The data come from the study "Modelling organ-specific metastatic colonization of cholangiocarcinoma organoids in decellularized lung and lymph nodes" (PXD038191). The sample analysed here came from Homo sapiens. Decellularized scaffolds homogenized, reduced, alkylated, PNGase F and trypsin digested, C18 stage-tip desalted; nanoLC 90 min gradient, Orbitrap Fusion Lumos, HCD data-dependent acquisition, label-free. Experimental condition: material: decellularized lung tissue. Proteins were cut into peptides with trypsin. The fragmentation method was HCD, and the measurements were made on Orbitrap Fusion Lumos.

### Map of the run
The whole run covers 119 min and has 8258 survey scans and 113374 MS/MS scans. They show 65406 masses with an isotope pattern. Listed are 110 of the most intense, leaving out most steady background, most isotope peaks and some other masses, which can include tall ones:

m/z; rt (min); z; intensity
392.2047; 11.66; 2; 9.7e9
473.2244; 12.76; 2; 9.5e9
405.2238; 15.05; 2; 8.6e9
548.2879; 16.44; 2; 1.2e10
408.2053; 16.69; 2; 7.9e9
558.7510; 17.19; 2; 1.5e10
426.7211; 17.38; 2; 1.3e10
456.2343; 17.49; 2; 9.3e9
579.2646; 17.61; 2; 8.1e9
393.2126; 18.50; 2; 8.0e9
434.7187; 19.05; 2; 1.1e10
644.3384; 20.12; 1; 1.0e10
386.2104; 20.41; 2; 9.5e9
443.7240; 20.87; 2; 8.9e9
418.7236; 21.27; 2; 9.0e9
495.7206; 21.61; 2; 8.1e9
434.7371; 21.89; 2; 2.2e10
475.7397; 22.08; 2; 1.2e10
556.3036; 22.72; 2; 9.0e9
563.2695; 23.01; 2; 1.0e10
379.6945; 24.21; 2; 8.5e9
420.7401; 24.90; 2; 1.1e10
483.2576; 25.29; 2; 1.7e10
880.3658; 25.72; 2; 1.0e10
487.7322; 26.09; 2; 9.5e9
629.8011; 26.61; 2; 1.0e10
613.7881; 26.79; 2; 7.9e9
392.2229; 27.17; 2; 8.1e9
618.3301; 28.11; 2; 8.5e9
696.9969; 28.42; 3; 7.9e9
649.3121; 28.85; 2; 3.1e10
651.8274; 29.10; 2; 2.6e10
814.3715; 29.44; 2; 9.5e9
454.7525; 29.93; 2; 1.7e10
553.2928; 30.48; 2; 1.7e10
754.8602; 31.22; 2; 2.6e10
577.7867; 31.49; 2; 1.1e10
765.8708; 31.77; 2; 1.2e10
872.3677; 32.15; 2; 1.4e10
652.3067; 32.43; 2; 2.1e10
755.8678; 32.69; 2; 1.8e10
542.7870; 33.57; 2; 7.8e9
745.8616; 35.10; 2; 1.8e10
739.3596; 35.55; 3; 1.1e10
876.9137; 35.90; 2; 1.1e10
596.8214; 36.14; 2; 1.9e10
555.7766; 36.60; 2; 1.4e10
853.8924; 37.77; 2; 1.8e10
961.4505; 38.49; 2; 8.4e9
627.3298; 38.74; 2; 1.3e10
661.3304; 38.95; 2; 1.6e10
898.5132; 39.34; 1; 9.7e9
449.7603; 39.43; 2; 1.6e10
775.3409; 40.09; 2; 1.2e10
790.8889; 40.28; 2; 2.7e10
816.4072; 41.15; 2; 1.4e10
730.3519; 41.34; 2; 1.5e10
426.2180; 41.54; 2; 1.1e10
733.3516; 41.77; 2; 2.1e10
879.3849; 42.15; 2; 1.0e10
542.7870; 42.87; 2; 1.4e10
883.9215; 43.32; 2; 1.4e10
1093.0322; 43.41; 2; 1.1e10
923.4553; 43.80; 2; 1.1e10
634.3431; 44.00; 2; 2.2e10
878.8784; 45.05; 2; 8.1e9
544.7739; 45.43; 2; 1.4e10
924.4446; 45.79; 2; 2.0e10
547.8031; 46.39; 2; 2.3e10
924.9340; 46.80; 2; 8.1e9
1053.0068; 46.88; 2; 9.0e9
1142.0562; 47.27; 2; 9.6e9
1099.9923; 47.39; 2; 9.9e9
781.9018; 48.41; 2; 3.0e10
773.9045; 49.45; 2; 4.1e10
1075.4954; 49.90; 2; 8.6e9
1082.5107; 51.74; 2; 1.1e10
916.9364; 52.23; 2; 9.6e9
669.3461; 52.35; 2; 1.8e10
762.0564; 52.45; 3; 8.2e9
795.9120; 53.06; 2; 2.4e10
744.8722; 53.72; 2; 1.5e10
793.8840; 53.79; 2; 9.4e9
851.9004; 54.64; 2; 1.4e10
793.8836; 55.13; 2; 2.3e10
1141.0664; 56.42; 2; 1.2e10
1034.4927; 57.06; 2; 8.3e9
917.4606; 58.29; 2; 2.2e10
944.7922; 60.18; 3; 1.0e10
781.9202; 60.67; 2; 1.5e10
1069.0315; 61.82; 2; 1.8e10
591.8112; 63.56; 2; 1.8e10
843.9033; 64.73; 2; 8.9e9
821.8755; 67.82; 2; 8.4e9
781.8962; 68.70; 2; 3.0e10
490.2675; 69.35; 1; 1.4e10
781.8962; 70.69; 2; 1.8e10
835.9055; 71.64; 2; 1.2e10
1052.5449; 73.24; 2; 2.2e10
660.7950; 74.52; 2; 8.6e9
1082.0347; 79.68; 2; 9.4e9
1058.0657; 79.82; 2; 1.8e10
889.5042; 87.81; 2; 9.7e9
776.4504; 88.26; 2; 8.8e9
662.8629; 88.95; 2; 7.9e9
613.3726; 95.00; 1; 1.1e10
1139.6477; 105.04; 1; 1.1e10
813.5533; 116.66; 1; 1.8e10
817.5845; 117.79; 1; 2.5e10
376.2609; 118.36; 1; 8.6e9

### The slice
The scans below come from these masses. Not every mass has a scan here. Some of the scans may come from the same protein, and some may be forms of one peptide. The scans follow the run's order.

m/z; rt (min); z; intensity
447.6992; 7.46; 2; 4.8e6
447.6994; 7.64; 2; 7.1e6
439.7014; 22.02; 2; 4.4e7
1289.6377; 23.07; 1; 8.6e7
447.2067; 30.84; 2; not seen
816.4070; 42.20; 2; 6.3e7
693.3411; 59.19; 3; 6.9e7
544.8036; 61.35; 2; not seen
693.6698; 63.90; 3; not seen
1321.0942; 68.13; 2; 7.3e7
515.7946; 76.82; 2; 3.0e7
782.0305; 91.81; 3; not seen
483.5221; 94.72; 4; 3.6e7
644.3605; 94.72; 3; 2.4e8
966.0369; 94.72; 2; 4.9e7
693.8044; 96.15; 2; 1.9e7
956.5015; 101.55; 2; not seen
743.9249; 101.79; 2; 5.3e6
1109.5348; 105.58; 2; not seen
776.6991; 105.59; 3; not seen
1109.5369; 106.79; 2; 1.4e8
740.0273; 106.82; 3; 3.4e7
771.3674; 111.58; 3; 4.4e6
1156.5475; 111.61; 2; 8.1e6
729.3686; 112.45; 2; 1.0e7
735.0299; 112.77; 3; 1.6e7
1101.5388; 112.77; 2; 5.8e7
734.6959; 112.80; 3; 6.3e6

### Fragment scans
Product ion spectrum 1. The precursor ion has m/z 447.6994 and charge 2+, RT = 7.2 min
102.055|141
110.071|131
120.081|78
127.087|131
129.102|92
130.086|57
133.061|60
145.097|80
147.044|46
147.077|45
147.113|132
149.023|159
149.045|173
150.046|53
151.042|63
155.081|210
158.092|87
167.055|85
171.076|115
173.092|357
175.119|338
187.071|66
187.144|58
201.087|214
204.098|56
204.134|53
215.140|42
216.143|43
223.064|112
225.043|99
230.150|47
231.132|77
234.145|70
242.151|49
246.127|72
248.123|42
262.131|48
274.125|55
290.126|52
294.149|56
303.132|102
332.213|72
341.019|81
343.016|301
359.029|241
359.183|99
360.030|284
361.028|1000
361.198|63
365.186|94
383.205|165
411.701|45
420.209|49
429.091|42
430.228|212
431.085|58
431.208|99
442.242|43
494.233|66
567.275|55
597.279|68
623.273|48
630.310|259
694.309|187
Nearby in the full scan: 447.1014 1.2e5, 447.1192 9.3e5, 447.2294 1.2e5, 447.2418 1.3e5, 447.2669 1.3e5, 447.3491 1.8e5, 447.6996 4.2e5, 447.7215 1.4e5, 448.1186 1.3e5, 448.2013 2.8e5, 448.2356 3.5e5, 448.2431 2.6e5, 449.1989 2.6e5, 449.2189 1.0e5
Best hit: AEAEEAM(ox)K
Estimated confidence: 0.99
Marked peaks: a2 = 173.092; y6-CH4SO = 630.310; b2 = 201.087; y4-CH4SO = 430.228; y6 = 694.309; immonium E = 102.055; y1 = 147.113; y5-H2O^2 = 303.132; y3 = 365.186; y1-H2O = 129.102; y4 = 494.233; y1-NH3 = 130.086; y2 = 294.149; y5 = 623.273; y2-CH4SO = 230.150

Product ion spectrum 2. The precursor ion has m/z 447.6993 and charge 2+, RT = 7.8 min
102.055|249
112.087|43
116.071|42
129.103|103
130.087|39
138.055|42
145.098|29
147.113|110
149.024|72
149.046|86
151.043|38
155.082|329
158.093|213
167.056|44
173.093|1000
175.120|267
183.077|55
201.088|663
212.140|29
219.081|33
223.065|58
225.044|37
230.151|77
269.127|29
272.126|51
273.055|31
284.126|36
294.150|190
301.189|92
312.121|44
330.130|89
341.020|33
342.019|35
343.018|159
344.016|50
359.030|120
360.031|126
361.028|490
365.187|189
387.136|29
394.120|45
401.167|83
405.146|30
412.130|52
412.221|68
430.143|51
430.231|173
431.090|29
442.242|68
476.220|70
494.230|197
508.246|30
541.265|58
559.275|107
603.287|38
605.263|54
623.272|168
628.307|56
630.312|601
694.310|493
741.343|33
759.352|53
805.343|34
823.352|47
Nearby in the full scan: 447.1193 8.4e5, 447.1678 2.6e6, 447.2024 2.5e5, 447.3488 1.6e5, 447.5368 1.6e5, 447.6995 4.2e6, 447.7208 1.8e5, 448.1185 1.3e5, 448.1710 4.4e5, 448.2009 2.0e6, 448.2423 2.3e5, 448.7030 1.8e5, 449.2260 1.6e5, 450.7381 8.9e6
The same precursor as scan 1. Shared peaks include that scan's b2, y1, y2, y3, y4, y5 and y6.
Best hit: AEAEEAM(ox)K
Estimated confidence: 0.99
Marked peaks: a2 = 173.093; b2 = 201.088; y6-CH4SO = 630.312; y6 = 694.310; immonium E = 102.055; y4 = 494.230; y2 = 294.150; y3 = 365.187; y4-CH4SO = 430.231; y5 = 623.272; y1 = 147.113; y5-CH4SO = 559.275; y1-H2O = 129.103; y3-CH4SO = 301.189; internal-EAE = 330.130; b4 = 401.167; y2-CH4SO = 230.151; y4-H2O = 476.220; b2-H2O = 183.077; y5-H2O = 605.263; y7-CH4SO = 759.352; b3 = 272.126; y7 = 823.352; internal-EAE-H2O = 312.121; y1-NH3 = 130.087; y7-H2O = 805.343; internal-AM(ox) = 219.081

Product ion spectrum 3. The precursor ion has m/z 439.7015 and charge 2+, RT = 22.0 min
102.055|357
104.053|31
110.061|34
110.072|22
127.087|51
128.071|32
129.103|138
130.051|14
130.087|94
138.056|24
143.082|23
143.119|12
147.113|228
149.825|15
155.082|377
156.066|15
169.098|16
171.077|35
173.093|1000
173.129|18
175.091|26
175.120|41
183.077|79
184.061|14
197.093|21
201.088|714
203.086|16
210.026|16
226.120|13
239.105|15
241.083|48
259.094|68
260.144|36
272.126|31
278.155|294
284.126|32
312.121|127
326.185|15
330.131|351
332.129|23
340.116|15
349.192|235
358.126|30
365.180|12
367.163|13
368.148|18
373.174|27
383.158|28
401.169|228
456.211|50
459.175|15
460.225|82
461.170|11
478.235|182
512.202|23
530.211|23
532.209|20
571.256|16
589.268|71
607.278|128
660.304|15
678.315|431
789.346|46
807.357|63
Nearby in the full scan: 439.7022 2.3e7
Against scan 2, this peptide measures about 16.00 Da lighter. Recurring here: scan 2's b2, b3, b4 and y1. Moved by the same mass: that scan's y2 to 278.155, y3 to 349.192, y4 to 478.235, y5 to 607.278, y6 to 678.315.
Best hit: AEAEEAMK
Estimated confidence: 0.99
Marked peaks: a2 = 173.093; b2 = 201.088; y6 = 678.315; immonium E = 102.055; internal-EAE = 330.131; y2 = 278.155; y3 = 349.192; b4 = 401.169; y1 = 147.113; y4 = 478.235; y1-H2O = 129.103; y5 = 607.278; internal-EAE-H2O = 312.121; y1-NH3 = 130.087; y4-H2O = 460.225; b2-H2O = 183.077; y5-H2O = 589.268; internal-EE = 259.094; y7 = 807.357; internal-EE-H2O = 241.083; y7-H2O = 789.346; y2-H2O = 260.144; b3 = 272.126; immonium M = 104.053; b4-H2O = 383.158; a4 = 373.174; internal-AM-CO = 175.091; b5-H2O = 512.202; b5 = 530.211; internal-EAM = 332.129; internal-AM = 203.086; y6-H2O = 660.304; internal-EAEE = 459.175; internal-EEAM = 461.170

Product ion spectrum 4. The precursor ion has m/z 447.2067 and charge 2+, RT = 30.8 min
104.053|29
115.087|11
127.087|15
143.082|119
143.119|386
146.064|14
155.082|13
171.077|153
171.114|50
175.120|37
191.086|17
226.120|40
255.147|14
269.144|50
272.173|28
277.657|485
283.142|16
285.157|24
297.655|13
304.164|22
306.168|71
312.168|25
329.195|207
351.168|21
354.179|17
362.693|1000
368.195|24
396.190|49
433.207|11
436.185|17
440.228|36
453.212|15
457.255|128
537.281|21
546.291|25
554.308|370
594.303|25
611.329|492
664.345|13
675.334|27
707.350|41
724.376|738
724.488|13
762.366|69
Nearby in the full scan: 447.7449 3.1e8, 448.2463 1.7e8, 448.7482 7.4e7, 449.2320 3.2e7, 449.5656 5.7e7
Best hit: MSELEER
Estimated confidence: 0.90
Marked peaks: y6 = 762.366; y1 = 175.120; immonium M = 104.053; y5 = 675.334; y4 = 546.291; y2 = 304.164; a2 = 191.086; y3 = 433.207

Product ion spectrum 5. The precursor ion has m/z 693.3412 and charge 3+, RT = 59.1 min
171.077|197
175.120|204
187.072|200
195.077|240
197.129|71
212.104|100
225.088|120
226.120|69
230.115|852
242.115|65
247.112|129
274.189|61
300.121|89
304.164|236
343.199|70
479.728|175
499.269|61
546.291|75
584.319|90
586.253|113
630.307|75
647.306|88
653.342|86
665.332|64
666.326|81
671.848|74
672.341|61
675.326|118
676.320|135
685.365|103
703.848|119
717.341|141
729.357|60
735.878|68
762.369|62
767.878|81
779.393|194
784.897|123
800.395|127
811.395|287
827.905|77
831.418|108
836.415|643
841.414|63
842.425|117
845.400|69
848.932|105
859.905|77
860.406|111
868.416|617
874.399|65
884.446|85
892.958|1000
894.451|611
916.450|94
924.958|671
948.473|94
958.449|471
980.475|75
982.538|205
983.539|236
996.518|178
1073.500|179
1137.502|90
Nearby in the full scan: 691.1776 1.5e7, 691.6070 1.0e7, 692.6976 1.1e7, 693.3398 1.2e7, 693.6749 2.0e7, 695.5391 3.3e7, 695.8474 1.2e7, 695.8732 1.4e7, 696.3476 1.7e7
Against scan 4, this peptide measures about 1184.60 Da heavier. Recurring here: that scan's y1, y2, y4 and y6.
Best hit: TQINSQLRPMM(ox)SELEER
Estimated confidence: 0.65
Alternatives: TQINSQLRPM(ox)MSELEER (prob. 0.35)
These differ only in where the modification sits.
Marked peaks (best match): y15-CH4SO^2 = 892.958; b2 = 230.115; y15^2 = 924.958; y14-CH4SO^2 = 836.415; y14^2 = 868.416; y13^2 = 811.395; y2 = 304.164; y1 = 175.120; y13-CH4SO^2 = 779.393; y9-CH4SO = 1073.500; y11^2 = 703.848; y14-NH3^2 isotope = 860.406; b2-H2O = 212.104; y15-NH3^2 = 916.450; y9 = 1137.502; y10^2 = 647.306; y12^2 = 767.878; y14-NH3^2 = 859.905; y16-NH3^2 = 980.475; y4 = 546.291; y11-CH4SO^2 = 671.848; b3 = 343.199; y12-CH4SO^2 = 735.878; y6 = 762.369; b6 = 672.341

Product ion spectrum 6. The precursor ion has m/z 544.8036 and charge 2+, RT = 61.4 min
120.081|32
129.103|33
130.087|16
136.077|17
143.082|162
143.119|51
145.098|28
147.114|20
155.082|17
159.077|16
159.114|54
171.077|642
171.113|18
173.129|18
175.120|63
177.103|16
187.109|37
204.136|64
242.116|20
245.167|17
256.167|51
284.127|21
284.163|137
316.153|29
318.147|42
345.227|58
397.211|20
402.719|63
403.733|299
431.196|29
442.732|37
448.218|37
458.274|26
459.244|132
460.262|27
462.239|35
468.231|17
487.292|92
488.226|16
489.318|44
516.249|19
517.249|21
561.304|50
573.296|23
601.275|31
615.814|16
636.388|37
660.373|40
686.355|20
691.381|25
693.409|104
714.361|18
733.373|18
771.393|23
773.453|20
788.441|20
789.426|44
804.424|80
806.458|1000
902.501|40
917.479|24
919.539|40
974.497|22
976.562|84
Best hit: SVELVLGESR
Estimated confidence: 0.90
Marked peaks: y1 = 175.120; a2 = 159.114; y5 = 561.304; y8 = 902.501; y6 = 660.373; y4 = 448.218; b2 = 187.109; b3 = 316.153; y4-NH3 = 431.196; y7 = 773.453

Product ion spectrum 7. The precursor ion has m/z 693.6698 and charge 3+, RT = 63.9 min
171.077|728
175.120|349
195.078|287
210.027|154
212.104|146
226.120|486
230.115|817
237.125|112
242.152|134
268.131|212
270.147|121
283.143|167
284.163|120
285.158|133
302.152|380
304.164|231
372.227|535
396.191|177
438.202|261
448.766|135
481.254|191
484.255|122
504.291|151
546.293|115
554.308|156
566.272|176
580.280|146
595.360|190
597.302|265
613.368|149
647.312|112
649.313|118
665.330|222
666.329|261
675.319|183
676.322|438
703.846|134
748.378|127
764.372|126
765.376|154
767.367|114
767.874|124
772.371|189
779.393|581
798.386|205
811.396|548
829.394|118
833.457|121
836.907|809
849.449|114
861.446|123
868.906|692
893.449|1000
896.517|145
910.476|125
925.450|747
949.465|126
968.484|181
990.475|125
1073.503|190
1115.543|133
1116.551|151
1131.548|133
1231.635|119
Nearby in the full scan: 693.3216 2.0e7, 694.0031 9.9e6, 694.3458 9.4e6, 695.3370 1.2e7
Compared with scan 4, the neutral mass is about 1185.59 Da heavier. Shared peaks include scan 4's y1, y2 and y4.
Best hit: TQIN(deam)SQLRPMM(ox)SELEER
Estimated confidence: 0.60
Alternatives: TQIN(deam)SQLRPM(ox)MSELEER (prob. 0.30); TQIN(deam)SQLRP(ox)MMSELEER (prob. 0.05)
These differ only in where the modification sits.
Marked peaks (best match): y15-CH4SO^2 = 893.449; b2 = 230.115; y14-CH4SO^2 = 836.907; y15^2 = 925.450; y14^2 = 868.906; y13-CH4SO^2 = 779.393; y13^2 = 811.396; y1 = 175.120; y2 = 304.164; y9-CH4SO = 1073.503; b2-H2O = 212.104; y11^2 = 703.846; y12^2 = 767.874; y4 = 546.293; b13^2 = 767.367; y10^2 = 647.312

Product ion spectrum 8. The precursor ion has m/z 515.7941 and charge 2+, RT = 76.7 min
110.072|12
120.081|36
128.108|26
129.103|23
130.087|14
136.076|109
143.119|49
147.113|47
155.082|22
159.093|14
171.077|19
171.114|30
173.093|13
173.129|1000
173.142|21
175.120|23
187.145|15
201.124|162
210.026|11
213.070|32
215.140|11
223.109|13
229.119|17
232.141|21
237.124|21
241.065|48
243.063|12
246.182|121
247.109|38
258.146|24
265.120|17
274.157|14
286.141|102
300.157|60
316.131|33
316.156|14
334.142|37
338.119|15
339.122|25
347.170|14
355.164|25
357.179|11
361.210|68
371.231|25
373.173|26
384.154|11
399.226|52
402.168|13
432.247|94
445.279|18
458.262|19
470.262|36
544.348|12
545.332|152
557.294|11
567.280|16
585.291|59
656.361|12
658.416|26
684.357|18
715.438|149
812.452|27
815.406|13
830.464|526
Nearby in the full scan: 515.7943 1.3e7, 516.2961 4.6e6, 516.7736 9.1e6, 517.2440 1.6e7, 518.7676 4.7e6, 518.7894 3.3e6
Best hit: SIDGILADVK
Estimated confidence: 0.99
Marked peaks: a2 = 173.129; y8 = 830.464; b2 = 201.124; y5 = 545.332; y7 = 715.438; y2 = 246.182; internal-IDG = 286.141; y4 = 432.247; y3 = 361.210; internal-LAD = 300.157; internal-IDGI = 399.226; internal-GI-CO = 143.119; y1 = 147.113; internal-GI = 171.114; y8-H2O = 812.452; y6 = 658.416; b4 = 373.173; b4-H2O = 355.164; y1-H2O = 129.103; internal-ID = 229.119; y1-NH3 = 130.087

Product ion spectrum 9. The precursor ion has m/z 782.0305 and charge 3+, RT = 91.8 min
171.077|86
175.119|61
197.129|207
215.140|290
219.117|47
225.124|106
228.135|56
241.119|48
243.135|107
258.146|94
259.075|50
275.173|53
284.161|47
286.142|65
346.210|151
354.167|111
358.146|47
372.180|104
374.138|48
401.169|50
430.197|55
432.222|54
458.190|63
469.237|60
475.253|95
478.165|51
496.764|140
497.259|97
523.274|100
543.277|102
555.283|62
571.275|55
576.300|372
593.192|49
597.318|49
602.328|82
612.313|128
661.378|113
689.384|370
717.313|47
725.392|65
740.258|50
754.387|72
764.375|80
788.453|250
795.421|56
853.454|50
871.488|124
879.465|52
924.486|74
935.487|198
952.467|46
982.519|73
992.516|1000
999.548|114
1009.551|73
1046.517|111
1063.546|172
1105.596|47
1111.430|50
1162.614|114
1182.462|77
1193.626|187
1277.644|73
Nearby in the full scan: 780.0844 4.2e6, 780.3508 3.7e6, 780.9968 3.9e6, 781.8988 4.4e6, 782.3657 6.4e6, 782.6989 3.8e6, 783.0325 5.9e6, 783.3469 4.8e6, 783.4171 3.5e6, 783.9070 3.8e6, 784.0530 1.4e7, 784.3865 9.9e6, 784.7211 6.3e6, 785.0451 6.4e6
Best hit: ELEFDTNM(ox)DAVQM(ox)VITEAQK
Estimated confidence: 0.99
Marked peaks: y5 = 576.300; y6 = 689.384; a2 = 215.140; y7 = 788.453; y8 = 935.487; y9 = 1063.546; y3 = 346.210; y8-CH4SO = 871.488; y10 = 1162.614; y9-CH4SO = 999.548; b3-H2O = 354.167; y9-NH3 = 1046.517; b2 = 243.135; b2-H2O = 225.124; b3 = 372.180; y9-H2O^2 = 523.274; y4 = 475.253; y2-NH3 = 258.146; b10 = 1182.462; internal-DAV = 286.142; internal-VQ = 228.135; internal-TEAQ = 430.197; y2 = 275.173; internal-DTNM(ox) = 478.165; b9 = 1111.430; b6-H2O = 717.313

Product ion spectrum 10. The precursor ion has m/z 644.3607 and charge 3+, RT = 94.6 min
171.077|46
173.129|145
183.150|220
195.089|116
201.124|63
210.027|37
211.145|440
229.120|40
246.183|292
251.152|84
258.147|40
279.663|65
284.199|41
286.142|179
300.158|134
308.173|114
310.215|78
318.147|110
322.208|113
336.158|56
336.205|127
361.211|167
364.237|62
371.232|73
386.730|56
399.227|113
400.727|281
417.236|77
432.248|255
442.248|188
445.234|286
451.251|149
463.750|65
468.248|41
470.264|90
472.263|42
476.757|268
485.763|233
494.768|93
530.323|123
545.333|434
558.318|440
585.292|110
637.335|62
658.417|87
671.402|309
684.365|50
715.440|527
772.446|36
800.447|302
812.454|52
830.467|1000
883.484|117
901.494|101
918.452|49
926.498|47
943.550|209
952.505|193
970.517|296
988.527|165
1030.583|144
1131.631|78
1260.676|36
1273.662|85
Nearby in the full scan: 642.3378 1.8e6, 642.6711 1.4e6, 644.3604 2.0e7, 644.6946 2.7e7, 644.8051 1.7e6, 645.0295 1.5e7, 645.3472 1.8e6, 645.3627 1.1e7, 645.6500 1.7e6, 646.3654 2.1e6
Relative to scan 8, the neutral mass is about 900.49 Da heavier. Shared peaks include that scan's y2, y3, y4, y5, y6, y7 and y8. Shifted by that mass: scan 8's b4 to 1273.662 (b12 here).
Best hit: GHLHLLETSIDGILADVK
Estimated confidence: 0.99
Marked peaks: y8 = 830.467; y7 = 715.440; b5 = 558.318; y5 = 545.333; b6 = 671.402; b7 = 800.447; b9-H2O = 970.517; y2 = 246.183; b4 = 445.234; b7^2 = 400.727; y4 = 432.248; b9-H2O^2 = 485.763; y9 = 943.550; b8-H2O^2 = 442.248; internal-IDG = 286.142; y3 = 361.211; b9 = 988.527; b8^2 = 451.251; internal-SI-CO = 173.129; y10 = 1030.583; internal-LAD = 300.158; b6^2 = 336.205; a5 = 530.323; b8-H2O = 883.484; b2 = 195.089; b3 = 308.173; internal-IDGI = 399.227; b8 = 901.494; b9^2 = 494.768; y6 = 658.417; b12 = 1273.662; internal-HL = 251.152; y11 = 1131.631; a4 = 417.236; b5^2 = 279.663; internal-SI = 201.124; internal-LHL = 364.237; b12^2 = 637.335; y15^2 = 812.454; internal-GIL = 284.199; internal-ID = 229.120; a7 = 772.446; y12 = 1260.676

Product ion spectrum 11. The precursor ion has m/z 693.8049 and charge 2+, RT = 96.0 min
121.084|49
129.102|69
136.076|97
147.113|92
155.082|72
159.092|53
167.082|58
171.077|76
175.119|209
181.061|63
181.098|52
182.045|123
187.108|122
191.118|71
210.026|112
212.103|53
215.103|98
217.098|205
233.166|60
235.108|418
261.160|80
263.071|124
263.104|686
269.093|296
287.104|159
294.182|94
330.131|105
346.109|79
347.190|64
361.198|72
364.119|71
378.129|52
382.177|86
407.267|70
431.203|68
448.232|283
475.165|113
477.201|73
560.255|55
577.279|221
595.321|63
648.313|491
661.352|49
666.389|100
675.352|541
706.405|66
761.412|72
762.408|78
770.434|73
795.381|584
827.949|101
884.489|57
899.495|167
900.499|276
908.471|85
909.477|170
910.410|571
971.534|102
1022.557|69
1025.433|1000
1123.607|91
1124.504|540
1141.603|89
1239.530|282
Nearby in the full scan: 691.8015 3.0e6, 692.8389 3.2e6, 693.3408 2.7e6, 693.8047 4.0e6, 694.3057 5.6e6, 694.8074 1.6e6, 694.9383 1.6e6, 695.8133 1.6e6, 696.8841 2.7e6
Best hit: FDVDDFAESWR
Estimated confidence: 0.99
Marked peaks: y8 = 1025.433; b2 = 263.104; y6 = 795.381; y7 = 910.410; y9 = 1124.504; y5 = 648.313; a2 = 235.108; y3 = 448.232; y10 = 1239.530; y4 = 577.279; y1 = 175.119; internal-DV-CO = 187.108; internal-DVD = 330.131; internal-DV = 215.103; b4 = 477.201; y2 = 361.198; y3-NH3 = 431.203; immonium W = 159.092; internal-DDF = 378.129

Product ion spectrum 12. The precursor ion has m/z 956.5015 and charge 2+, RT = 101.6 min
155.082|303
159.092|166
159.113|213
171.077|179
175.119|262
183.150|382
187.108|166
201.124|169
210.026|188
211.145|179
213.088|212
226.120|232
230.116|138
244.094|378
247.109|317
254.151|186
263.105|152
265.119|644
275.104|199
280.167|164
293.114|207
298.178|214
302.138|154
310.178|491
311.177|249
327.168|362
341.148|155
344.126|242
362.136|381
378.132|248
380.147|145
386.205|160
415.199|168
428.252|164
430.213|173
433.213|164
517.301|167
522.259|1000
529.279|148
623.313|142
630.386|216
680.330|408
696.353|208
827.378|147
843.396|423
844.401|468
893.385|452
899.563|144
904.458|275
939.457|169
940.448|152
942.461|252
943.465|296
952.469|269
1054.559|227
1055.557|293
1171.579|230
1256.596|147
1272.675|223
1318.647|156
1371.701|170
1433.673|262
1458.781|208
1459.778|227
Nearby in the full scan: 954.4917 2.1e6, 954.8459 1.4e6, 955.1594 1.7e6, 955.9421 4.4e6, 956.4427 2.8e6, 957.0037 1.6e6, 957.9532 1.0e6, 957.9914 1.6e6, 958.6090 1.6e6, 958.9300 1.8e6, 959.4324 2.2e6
Best hit: DQPLSVDEEGLVLLEQK
Estimated confidence: 0.85
Marked peaks: b2 = 244.094; y13 isotope = 1459.778; y11 = 1272.675; y5 = 630.386; y13 = 1458.781; y4 = 517.301; y3-H2O = 386.205; b3 = 341.148; y8 = 899.563; b6-NH3 = 623.313

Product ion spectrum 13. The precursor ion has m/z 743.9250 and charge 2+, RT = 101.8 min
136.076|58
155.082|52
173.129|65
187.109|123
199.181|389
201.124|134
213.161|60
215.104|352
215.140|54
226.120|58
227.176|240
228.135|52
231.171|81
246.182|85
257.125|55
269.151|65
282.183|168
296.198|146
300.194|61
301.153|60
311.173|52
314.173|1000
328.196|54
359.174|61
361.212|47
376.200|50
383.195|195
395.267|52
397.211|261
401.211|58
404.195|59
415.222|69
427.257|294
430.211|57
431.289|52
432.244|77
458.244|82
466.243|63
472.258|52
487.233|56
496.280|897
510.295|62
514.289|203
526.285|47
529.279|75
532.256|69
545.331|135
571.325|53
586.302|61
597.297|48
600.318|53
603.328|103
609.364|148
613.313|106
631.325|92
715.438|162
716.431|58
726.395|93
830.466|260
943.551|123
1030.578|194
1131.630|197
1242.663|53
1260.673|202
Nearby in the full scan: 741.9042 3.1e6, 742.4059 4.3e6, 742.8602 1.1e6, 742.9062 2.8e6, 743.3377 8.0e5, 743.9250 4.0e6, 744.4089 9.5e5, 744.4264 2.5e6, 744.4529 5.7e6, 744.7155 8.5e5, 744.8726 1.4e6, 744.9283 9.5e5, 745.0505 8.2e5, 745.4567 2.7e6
Relative to scan 10, this peptide measures about 444.22 Da lighter. Shared peaks include scan 10's y4, y5, y7, y8, y9, y10, y11 and y12. Moved by the same mass: that scan's b6 to 227.176 (b2 here).
Best hit: LLETSIDGILADVK
Estimated confidence: 0.99
Marked peaks: a2 = 199.181; y8 = 830.466; b2 = 227.176; y12 = 1260.673; y11 = 1131.630; y10 = 1030.578; y7 = 715.438; y5 = 545.331; y9 = 943.551; y2 = 246.182; y4 = 432.244; y4-NH3 = 415.222; y12-H2O = 1242.663; y3 = 361.212; b5-H2O = 526.285

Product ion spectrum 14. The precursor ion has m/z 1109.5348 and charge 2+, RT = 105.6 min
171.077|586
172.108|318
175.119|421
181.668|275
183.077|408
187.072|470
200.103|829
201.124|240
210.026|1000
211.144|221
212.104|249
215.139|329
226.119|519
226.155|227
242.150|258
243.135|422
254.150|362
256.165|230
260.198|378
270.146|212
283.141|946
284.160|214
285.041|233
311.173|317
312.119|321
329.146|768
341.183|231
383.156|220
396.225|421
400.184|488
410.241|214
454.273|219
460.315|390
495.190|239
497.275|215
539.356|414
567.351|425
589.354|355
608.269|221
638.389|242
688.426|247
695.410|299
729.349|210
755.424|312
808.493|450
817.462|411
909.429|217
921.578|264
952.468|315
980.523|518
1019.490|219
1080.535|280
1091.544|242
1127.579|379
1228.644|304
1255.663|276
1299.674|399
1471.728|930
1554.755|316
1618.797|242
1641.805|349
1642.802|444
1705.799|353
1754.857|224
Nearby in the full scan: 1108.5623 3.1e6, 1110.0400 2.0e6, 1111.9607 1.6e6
Best hit: AQEALSM(ox)GN(deam)ATFYEVESILK
Estimated confidence: 0.98
Marked peaks: y13 = 1471.728; b2 = 200.103; b3 = 329.146; y8 = 980.523; b4 = 400.184; y15-CH4SO isotope = 1642.802; y7 = 817.462; b2-NH3 = 183.077; y11 = 1299.674; y4 = 460.315; y9 = 1127.579; y2 = 260.198; y5 = 589.354; y15 = 1705.799; y15-CH4SO = 1641.805; b3-NH3 = 312.119; a2 = 172.108; y10 = 1228.644; y6 = 688.426; b4-NH3 = 383.156

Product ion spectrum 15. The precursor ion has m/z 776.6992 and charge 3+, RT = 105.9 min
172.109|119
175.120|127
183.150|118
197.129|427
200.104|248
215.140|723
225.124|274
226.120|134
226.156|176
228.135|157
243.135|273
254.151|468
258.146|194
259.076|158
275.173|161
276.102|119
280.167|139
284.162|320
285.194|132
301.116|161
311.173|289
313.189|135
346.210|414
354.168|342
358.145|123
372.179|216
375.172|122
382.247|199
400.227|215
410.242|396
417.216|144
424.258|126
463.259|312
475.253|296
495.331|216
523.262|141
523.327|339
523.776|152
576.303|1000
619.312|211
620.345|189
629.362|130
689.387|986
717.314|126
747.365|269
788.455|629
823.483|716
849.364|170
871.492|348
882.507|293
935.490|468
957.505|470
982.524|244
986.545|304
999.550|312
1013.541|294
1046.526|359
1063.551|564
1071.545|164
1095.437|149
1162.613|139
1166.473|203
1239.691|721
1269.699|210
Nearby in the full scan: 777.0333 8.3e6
Compared with scan 9, this peptide measures about 15.99 Da lighter. The peaks in common include scan 9's y3, y4, y5, y6, y7, y8, y9 and y10. Shifted by that mass: that scan's b9 to 1095.437, b10 to 1166.473.
Best hit: ELEFDTNMDAVQM(ox)VITEAQK
Estimated confidence: 0.99
Marked peaks: y5 = 576.303; y6 = 689.387; a2 = 215.140; y7 = 788.455; y9 = 1063.551; y8 = 935.490; y3 = 346.210; y9-NH3 = 1046.526; y8-CH4SO = 871.492; b3-H2O = 354.168; y9-CH4SO = 999.550; y4 = 475.253; b2-H2O = 225.124; b2 = 243.135; internal-AQ = 200.104; b3 = 372.179; b10 = 1166.473; y2-NH3 = 258.146; b7 = 849.364; y2 = 275.173; internal-VQ = 228.135; b9 = 1095.437; y10 = 1162.613; b6-H2O = 717.314; internal-VQM(ox) = 375.172; internal-AQ-CO = 172.109; internal-QM(ox) = 276.102
Likely also present: ANDITDEVLDGLNPIQTDVER (3+), giving y1 = 175.120; b3 = 301.116; y5 = 619.312; y6 = 747.365; y8 = 957.505; y9 = 1071.545

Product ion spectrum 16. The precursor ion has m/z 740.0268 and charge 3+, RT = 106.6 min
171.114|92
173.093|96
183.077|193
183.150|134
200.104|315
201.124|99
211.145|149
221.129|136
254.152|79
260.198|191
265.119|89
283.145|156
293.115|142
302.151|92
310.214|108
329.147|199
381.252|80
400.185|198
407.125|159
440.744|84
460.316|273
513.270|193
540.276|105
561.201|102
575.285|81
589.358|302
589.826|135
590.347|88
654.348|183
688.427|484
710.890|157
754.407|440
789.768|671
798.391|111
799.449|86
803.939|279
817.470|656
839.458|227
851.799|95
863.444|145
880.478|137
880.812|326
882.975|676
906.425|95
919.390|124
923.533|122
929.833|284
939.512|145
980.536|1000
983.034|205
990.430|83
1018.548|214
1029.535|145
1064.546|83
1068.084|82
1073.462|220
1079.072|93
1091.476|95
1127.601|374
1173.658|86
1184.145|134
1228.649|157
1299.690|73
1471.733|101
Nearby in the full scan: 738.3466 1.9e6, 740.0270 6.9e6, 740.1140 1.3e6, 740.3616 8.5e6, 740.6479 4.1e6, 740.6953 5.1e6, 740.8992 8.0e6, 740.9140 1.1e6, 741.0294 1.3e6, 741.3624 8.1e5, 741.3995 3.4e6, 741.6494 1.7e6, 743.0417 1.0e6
The same neutral mass as scan 14, in a different charge state. The peaks in common include scan 14's y5, y6, y7, y8, y9, y10, y11 and y13.
Best hit: AQEALSM(ox)GN(deam)ATFYEVESILK
Estimated confidence: 0.95
Marked peaks: y8 = 980.536; y7 = 817.470; y6 = 688.427; y9 = 1127.601; b2 = 200.104; y5 = 589.358; y4 = 460.316; b11-H2O = 1073.462; b3 = 329.147; b4 = 400.185; b5 = 513.270; b2-NH3 = 183.077; y2 = 260.198; internal-SM(ox)GN(deam) = 407.125; y10 = 1228.649; internal-YE = 293.115; b9 = 919.390; y13 = 1471.733; internal-LS = 201.124; internal-AT = 173.093; b11 = 1091.476; internal-YE-CO = 265.119; b10 = 990.430; y11 = 1299.690

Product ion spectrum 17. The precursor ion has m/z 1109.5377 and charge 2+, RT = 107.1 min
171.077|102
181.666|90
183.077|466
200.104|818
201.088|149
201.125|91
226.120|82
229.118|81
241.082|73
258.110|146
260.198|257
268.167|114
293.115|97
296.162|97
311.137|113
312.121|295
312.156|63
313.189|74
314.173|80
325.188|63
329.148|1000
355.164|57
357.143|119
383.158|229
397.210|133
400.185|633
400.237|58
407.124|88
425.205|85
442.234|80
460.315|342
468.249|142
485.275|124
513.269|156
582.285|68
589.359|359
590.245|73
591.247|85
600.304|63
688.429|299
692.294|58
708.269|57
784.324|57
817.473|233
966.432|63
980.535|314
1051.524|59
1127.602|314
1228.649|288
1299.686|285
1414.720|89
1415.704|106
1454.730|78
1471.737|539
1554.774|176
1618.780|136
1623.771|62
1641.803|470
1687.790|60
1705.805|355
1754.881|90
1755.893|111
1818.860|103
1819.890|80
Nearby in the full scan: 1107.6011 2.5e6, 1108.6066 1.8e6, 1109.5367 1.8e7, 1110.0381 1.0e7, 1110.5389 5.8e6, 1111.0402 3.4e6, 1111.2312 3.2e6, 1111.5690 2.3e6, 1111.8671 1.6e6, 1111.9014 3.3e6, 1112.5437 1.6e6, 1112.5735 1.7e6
Same neutral mass as scan 16, at another charge and at about the same time. The peaks in common include scan 16's y5, y6, y7, y8, y9, y10, y11 and y13.
Best hit: AQEALSM(ox)GN(deam)ATFYEVESILK
Estimated confidence: 0.99
Marked peaks: b3 = 329.148; b2 = 200.104; b4 = 400.185; y13 = 1471.737; y15-CH4SO = 1641.803; b2-NH3 = 183.077; y5 = 589.359; y15 = 1705.805; y4 = 460.315; y8 = 980.535; y9 = 1127.602; y6 = 688.429; b3-NH3 = 312.121; y10 = 1228.649; y11 = 1299.686; y2 = 260.198; y7 = 817.473; b4-NH3 = 383.158; y14-CH4SO = 1554.774; b5 = 513.269; internal-EA = 201.088; internal-QE = 258.110; y14 = 1618.780; a5 = 485.275; b3-H2O = 311.137; internal-YE = 293.115; internal-EAL-H2O = 296.162; internal-LS = 201.125; y12 = 1414.720; internal-SM(ox)GN(deam) = 407.124; internal-EV = 229.118; internal-EAL = 314.173; internal-QEAL = 442.234; b6-H2O = 582.285; b6 = 600.304; y15-H2O = 1687.790

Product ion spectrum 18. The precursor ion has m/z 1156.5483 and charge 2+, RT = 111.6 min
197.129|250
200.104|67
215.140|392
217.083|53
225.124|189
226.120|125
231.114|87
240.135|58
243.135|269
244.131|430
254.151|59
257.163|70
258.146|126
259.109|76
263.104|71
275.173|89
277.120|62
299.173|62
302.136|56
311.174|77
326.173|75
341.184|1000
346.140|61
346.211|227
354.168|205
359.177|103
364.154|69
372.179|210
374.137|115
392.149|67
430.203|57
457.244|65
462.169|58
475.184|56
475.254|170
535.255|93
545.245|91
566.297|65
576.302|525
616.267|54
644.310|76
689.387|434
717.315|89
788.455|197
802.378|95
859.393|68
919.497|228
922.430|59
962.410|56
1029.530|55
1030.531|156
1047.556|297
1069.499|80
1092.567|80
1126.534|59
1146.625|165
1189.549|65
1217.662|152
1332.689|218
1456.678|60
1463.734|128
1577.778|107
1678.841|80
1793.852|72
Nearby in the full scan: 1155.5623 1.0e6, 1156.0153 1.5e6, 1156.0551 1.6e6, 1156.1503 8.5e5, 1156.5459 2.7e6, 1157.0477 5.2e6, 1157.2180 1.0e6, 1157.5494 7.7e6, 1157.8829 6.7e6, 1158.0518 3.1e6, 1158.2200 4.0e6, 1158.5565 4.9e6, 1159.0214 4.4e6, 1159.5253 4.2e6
Against scan 15, this peptide measures about 15.99 Da lighter. Recurring here: scan 15's b2, b3, y2, y3, y4, y5, y6 and y7. Moved by the same mass: scan 15's y8 to 919.497, y9 to 1047.556, y10 to 1146.625.
Best hit: ELEFDTNMDAVQMVITEAQK
Estimated confidence: 0.99
Marked peaks: y5 = 576.302; y6 = 689.387; a2 = 215.140; y9 = 1047.556; b2 = 243.135; y8 = 919.497; y3 = 346.211; y12 = 1332.689; b3 = 372.179; b3-H2O = 354.168; y7 = 788.455; b2-H2O = 225.124; y4 = 475.254; y10 = 1146.625; y9-NH3 = 1030.531; y11 = 1217.662; y13 = 1463.734; y2-NH3 = 258.146; internal-EFD-H2O = 374.137; y14 = 1577.778; internal-VQM = 359.177; b6-H2O = 717.315; y2 = 275.173; internal-EF-H2O = 259.109; y16 = 1793.852; internal-FD = 263.104; y2-H2O = 257.163; internal-FDT = 364.154; internal-AQ = 200.104; internal-EFD = 392.149; y4-H2O = 457.244; internal-AVQ = 299.173; internal-EF = 277.120; internal-FDT-H2O = 346.140; internal-DTNM = 462.169; internal-TEA = 302.136; b5-H2O = 616.267; internal-DT = 217.083

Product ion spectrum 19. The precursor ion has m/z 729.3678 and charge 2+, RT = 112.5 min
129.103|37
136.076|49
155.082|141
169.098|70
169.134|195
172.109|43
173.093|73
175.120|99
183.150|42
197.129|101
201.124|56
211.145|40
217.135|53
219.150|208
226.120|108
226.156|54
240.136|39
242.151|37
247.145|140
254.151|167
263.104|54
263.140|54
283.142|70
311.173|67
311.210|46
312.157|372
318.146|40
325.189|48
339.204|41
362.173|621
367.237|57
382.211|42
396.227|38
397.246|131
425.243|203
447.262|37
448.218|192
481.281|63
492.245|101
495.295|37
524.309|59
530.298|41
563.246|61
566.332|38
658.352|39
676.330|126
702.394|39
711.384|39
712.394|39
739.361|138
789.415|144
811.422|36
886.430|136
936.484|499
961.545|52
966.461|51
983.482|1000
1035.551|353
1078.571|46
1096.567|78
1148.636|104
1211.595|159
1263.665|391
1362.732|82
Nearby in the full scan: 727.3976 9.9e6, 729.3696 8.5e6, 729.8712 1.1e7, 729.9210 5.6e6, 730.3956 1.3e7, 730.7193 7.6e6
Best hit: VFDLPFGSC(cam)LFR
Estimated confidence: 0.99
Marked peaks: y8 = 983.482; b3 = 362.173; a2 = 219.150; y10 = 1211.595; b2 = 247.145; y6 = 739.361; y7 = 886.430; y8^2 = 492.245; y1 = 175.120; y9 = 1096.567; y8-NH3 = 966.461

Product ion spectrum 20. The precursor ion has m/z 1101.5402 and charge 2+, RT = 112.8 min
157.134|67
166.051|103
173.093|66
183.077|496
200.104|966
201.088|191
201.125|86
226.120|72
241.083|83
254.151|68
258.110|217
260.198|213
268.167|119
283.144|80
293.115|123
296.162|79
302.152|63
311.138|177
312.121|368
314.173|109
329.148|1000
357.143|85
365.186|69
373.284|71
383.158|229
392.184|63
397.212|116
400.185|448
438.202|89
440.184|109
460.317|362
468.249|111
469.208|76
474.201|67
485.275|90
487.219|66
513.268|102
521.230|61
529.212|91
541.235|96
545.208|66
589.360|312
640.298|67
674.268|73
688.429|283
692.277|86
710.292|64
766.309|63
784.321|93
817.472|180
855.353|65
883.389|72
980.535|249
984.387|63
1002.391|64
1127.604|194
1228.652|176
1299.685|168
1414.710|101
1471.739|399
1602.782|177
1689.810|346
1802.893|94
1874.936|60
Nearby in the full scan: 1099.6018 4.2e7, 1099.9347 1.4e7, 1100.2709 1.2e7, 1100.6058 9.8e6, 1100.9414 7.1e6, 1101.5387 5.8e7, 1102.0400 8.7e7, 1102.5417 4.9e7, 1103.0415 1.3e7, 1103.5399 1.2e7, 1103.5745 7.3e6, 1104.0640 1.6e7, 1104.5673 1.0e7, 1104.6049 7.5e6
Against scan 14, this peptide measures about 15.99 Da lighter. The peaks in common include scan 14's y5, y6, y7, y8, y9, y10, y11 and y13. Moved by the same mass: that scan's y15 to 1689.810.
Best hit: AQEALSMGN(deam)ATFYEVESILK
Estimated confidence: 0.99
Marked peaks: b3 = 329.148; b2 = 200.104; b2-NH3 = 183.077; b4 = 400.185; y13 = 1471.739; b3-NH3 = 312.121; y4 = 460.317; y15 = 1689.810; y5 = 589.360; y6 = 688.429; y8 = 980.535; b4-NH3 = 383.158; internal-QE = 258.110; y2 = 260.198; y9 = 1127.604; internal-EA = 201.088; y7 = 817.472; y14 = 1602.782; b3-H2O = 311.138; y10 = 1228.652; y11 = 1299.685; internal-YE = 293.115; internal-EAL = 314.173; internal-FYE = 440.184; b5 = 513.268; y12 = 1414.710; internal-TFYE = 541.235; y16 = 1802.893; a5 = 485.275; internal-LS = 201.125; internal-EAL-H2O = 296.162; y3 = 373.284; internal-AT = 173.093; internal-YEV = 392.184; internal-YEVE = 521.230

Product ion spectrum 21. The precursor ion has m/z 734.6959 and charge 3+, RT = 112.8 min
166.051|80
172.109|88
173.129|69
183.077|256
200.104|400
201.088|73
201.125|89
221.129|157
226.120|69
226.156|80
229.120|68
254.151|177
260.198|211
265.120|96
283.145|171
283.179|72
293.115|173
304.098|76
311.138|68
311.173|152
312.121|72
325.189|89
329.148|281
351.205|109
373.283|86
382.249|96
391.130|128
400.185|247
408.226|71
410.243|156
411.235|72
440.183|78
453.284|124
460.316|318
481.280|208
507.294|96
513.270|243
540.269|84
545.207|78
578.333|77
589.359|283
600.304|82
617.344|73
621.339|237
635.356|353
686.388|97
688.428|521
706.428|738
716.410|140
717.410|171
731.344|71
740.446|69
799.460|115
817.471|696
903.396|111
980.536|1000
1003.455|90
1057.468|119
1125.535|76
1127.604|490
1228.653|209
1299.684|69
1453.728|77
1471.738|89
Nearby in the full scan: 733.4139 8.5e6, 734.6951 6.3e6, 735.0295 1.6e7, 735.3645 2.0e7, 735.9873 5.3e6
Same neutral mass as scan 20, in a different charge state and at about the same time. Recurring here: that scan's y5, y6, y7, y8, y9, y10, y11 and y13.
Best hit: AQEALSMGN(deam)ATFYEVESILK
Estimated confidence: 0.98
Marked peaks: y8 = 980.536; y7 = 817.471; y6 = 688.428; y9 = 1127.604; b2 = 200.104; y4 = 460.316; y5 = 589.359; b3 = 329.148; b2-NH3 = 183.077; b4 = 400.185; b5 = 513.270; y2 = 260.198; y10 = 1228.653; internal-YE = 293.115; internal-SMGN(deam) = 391.130; b11-H2O = 1057.468; y7-H2O = 799.460; b9 = 903.396; internal-YE-CO = 265.120; y13 = 1471.738; internal-LS = 201.125; a2 = 172.109; y3 = 373.283; b6 = 600.304; internal-FYE = 440.183; y13-H2O = 1453.728; internal-MGN(deam) = 304.098; internal-EA = 201.088; b3-NH3 = 312.121; b7 = 731.344; y11 = 1299.684; internal-LS-CO = 173.129; b3-H2O = 311.138; internal-EV = 229.120

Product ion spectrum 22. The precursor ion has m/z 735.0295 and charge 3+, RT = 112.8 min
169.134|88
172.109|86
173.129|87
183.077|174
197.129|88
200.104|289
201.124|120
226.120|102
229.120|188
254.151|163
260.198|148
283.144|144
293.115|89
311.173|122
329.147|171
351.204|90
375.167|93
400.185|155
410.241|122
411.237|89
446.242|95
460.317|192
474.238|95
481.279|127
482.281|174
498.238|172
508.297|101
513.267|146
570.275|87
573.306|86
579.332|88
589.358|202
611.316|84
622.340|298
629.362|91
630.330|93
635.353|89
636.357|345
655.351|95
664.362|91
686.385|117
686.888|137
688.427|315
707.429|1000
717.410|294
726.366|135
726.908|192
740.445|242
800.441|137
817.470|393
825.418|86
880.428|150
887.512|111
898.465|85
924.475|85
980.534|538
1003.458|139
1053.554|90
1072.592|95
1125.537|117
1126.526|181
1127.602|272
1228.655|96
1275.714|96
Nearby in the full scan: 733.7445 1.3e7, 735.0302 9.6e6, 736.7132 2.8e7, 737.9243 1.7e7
Best hit: AQEALSMGN(deam)ATFYEVESILK picked at isotope +1
Estimated confidence: 0.90
Marked peaks: y8 = 980.534; y7 = 817.470; y6 = 688.427; b2 = 200.104; y9 = 1127.602; y5 = 589.358; y4 = 460.317; b2-NH3 = 183.077; b3 = 329.147; b4 = 400.185; y2 = 260.198; b5 = 513.267; y7-NH3 = 800.441; y10 = 1228.655; a2 = 172.109

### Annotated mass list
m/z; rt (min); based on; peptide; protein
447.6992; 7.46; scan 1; AEAEEAM(ox)K; LAMC2
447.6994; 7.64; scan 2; AEAEEAM(ox)K; LAMC2
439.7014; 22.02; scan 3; AEAEEAMK; LAMC2
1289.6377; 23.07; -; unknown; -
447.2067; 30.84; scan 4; MSELEER; LAMC2
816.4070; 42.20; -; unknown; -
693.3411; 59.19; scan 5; TQINSQLRPMM(ox)SELEER (site uncertain); LAMC2
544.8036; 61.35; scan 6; SVELVLGESR; BMPER
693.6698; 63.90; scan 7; TQIN(deam)SQLRPMM(ox)SELEER (site uncertain); LAMC2
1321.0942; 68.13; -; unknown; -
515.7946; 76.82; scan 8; SIDGILADVK; LAMC2
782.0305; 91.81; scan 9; ELEFDTNM(ox)DAVQM(ox)VITEAQK; LAMC2
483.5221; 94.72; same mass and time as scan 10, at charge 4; GHLHLLETSIDGILADVK; LAMC2
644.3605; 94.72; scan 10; GHLHLLETSIDGILADVK; LAMC2
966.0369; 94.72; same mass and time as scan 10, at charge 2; GHLHLLETSIDGILADVK; LAMC2
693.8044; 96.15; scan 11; FDVDDFAESWR; BMPER
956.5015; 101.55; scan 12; DQPLSVDEEGLVLLEQK; LAMC2
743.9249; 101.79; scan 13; LLETSIDGILADVK; LAMC2
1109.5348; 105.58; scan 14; AQEALSM(ox)GN(deam)ATFYEVESILK; LAMC2
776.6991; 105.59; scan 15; ELEFDTNMDAVQM(ox)VITEAQK; LAMC2
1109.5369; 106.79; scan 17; AQEALSM(ox)GN(deam)ATFYEVESILK; LAMC2
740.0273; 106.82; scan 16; AQEALSM(ox)GN(deam)ATFYEVESILK; LAMC2
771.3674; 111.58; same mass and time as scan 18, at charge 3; ELEFDTNMDAVQMVITEAQK; LAMC2
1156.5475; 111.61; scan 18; ELEFDTNMDAVQMVITEAQK; LAMC2
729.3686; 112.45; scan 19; VFDLPFGSC(cam)LFR; BMPER
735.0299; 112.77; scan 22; AQEALSMGN(deam)ATFYEVESILK picked at isotope +1; LAMC2
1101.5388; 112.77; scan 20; AQEALSMGN(deam)ATFYEVESILK; LAMC2
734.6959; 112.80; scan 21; AQEALSMGN(deam)ATFYEVESILK; LAMC2

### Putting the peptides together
- Scans 1, 2, 3, 4, 5, 7, 8, 9, 10, 12, 13, 14, 15, 16, 17, 18, 20, 21 and 22: 9 peptides of Laminin subunit gamma-2 (LAMC2, Q13753). These scans cover residues 934-953, 967-974, 1064-1083, 1110-1126, 1132-1148 and 1154-1171 of its 1193 residues.
- Scans 6, 11 and 19: 3 peptides of BMP-binding endothelial regulator protein (BMPER, Q8N8U9). These scans cover residues 230-241, 420-429 and 517-527 of its 685 residues.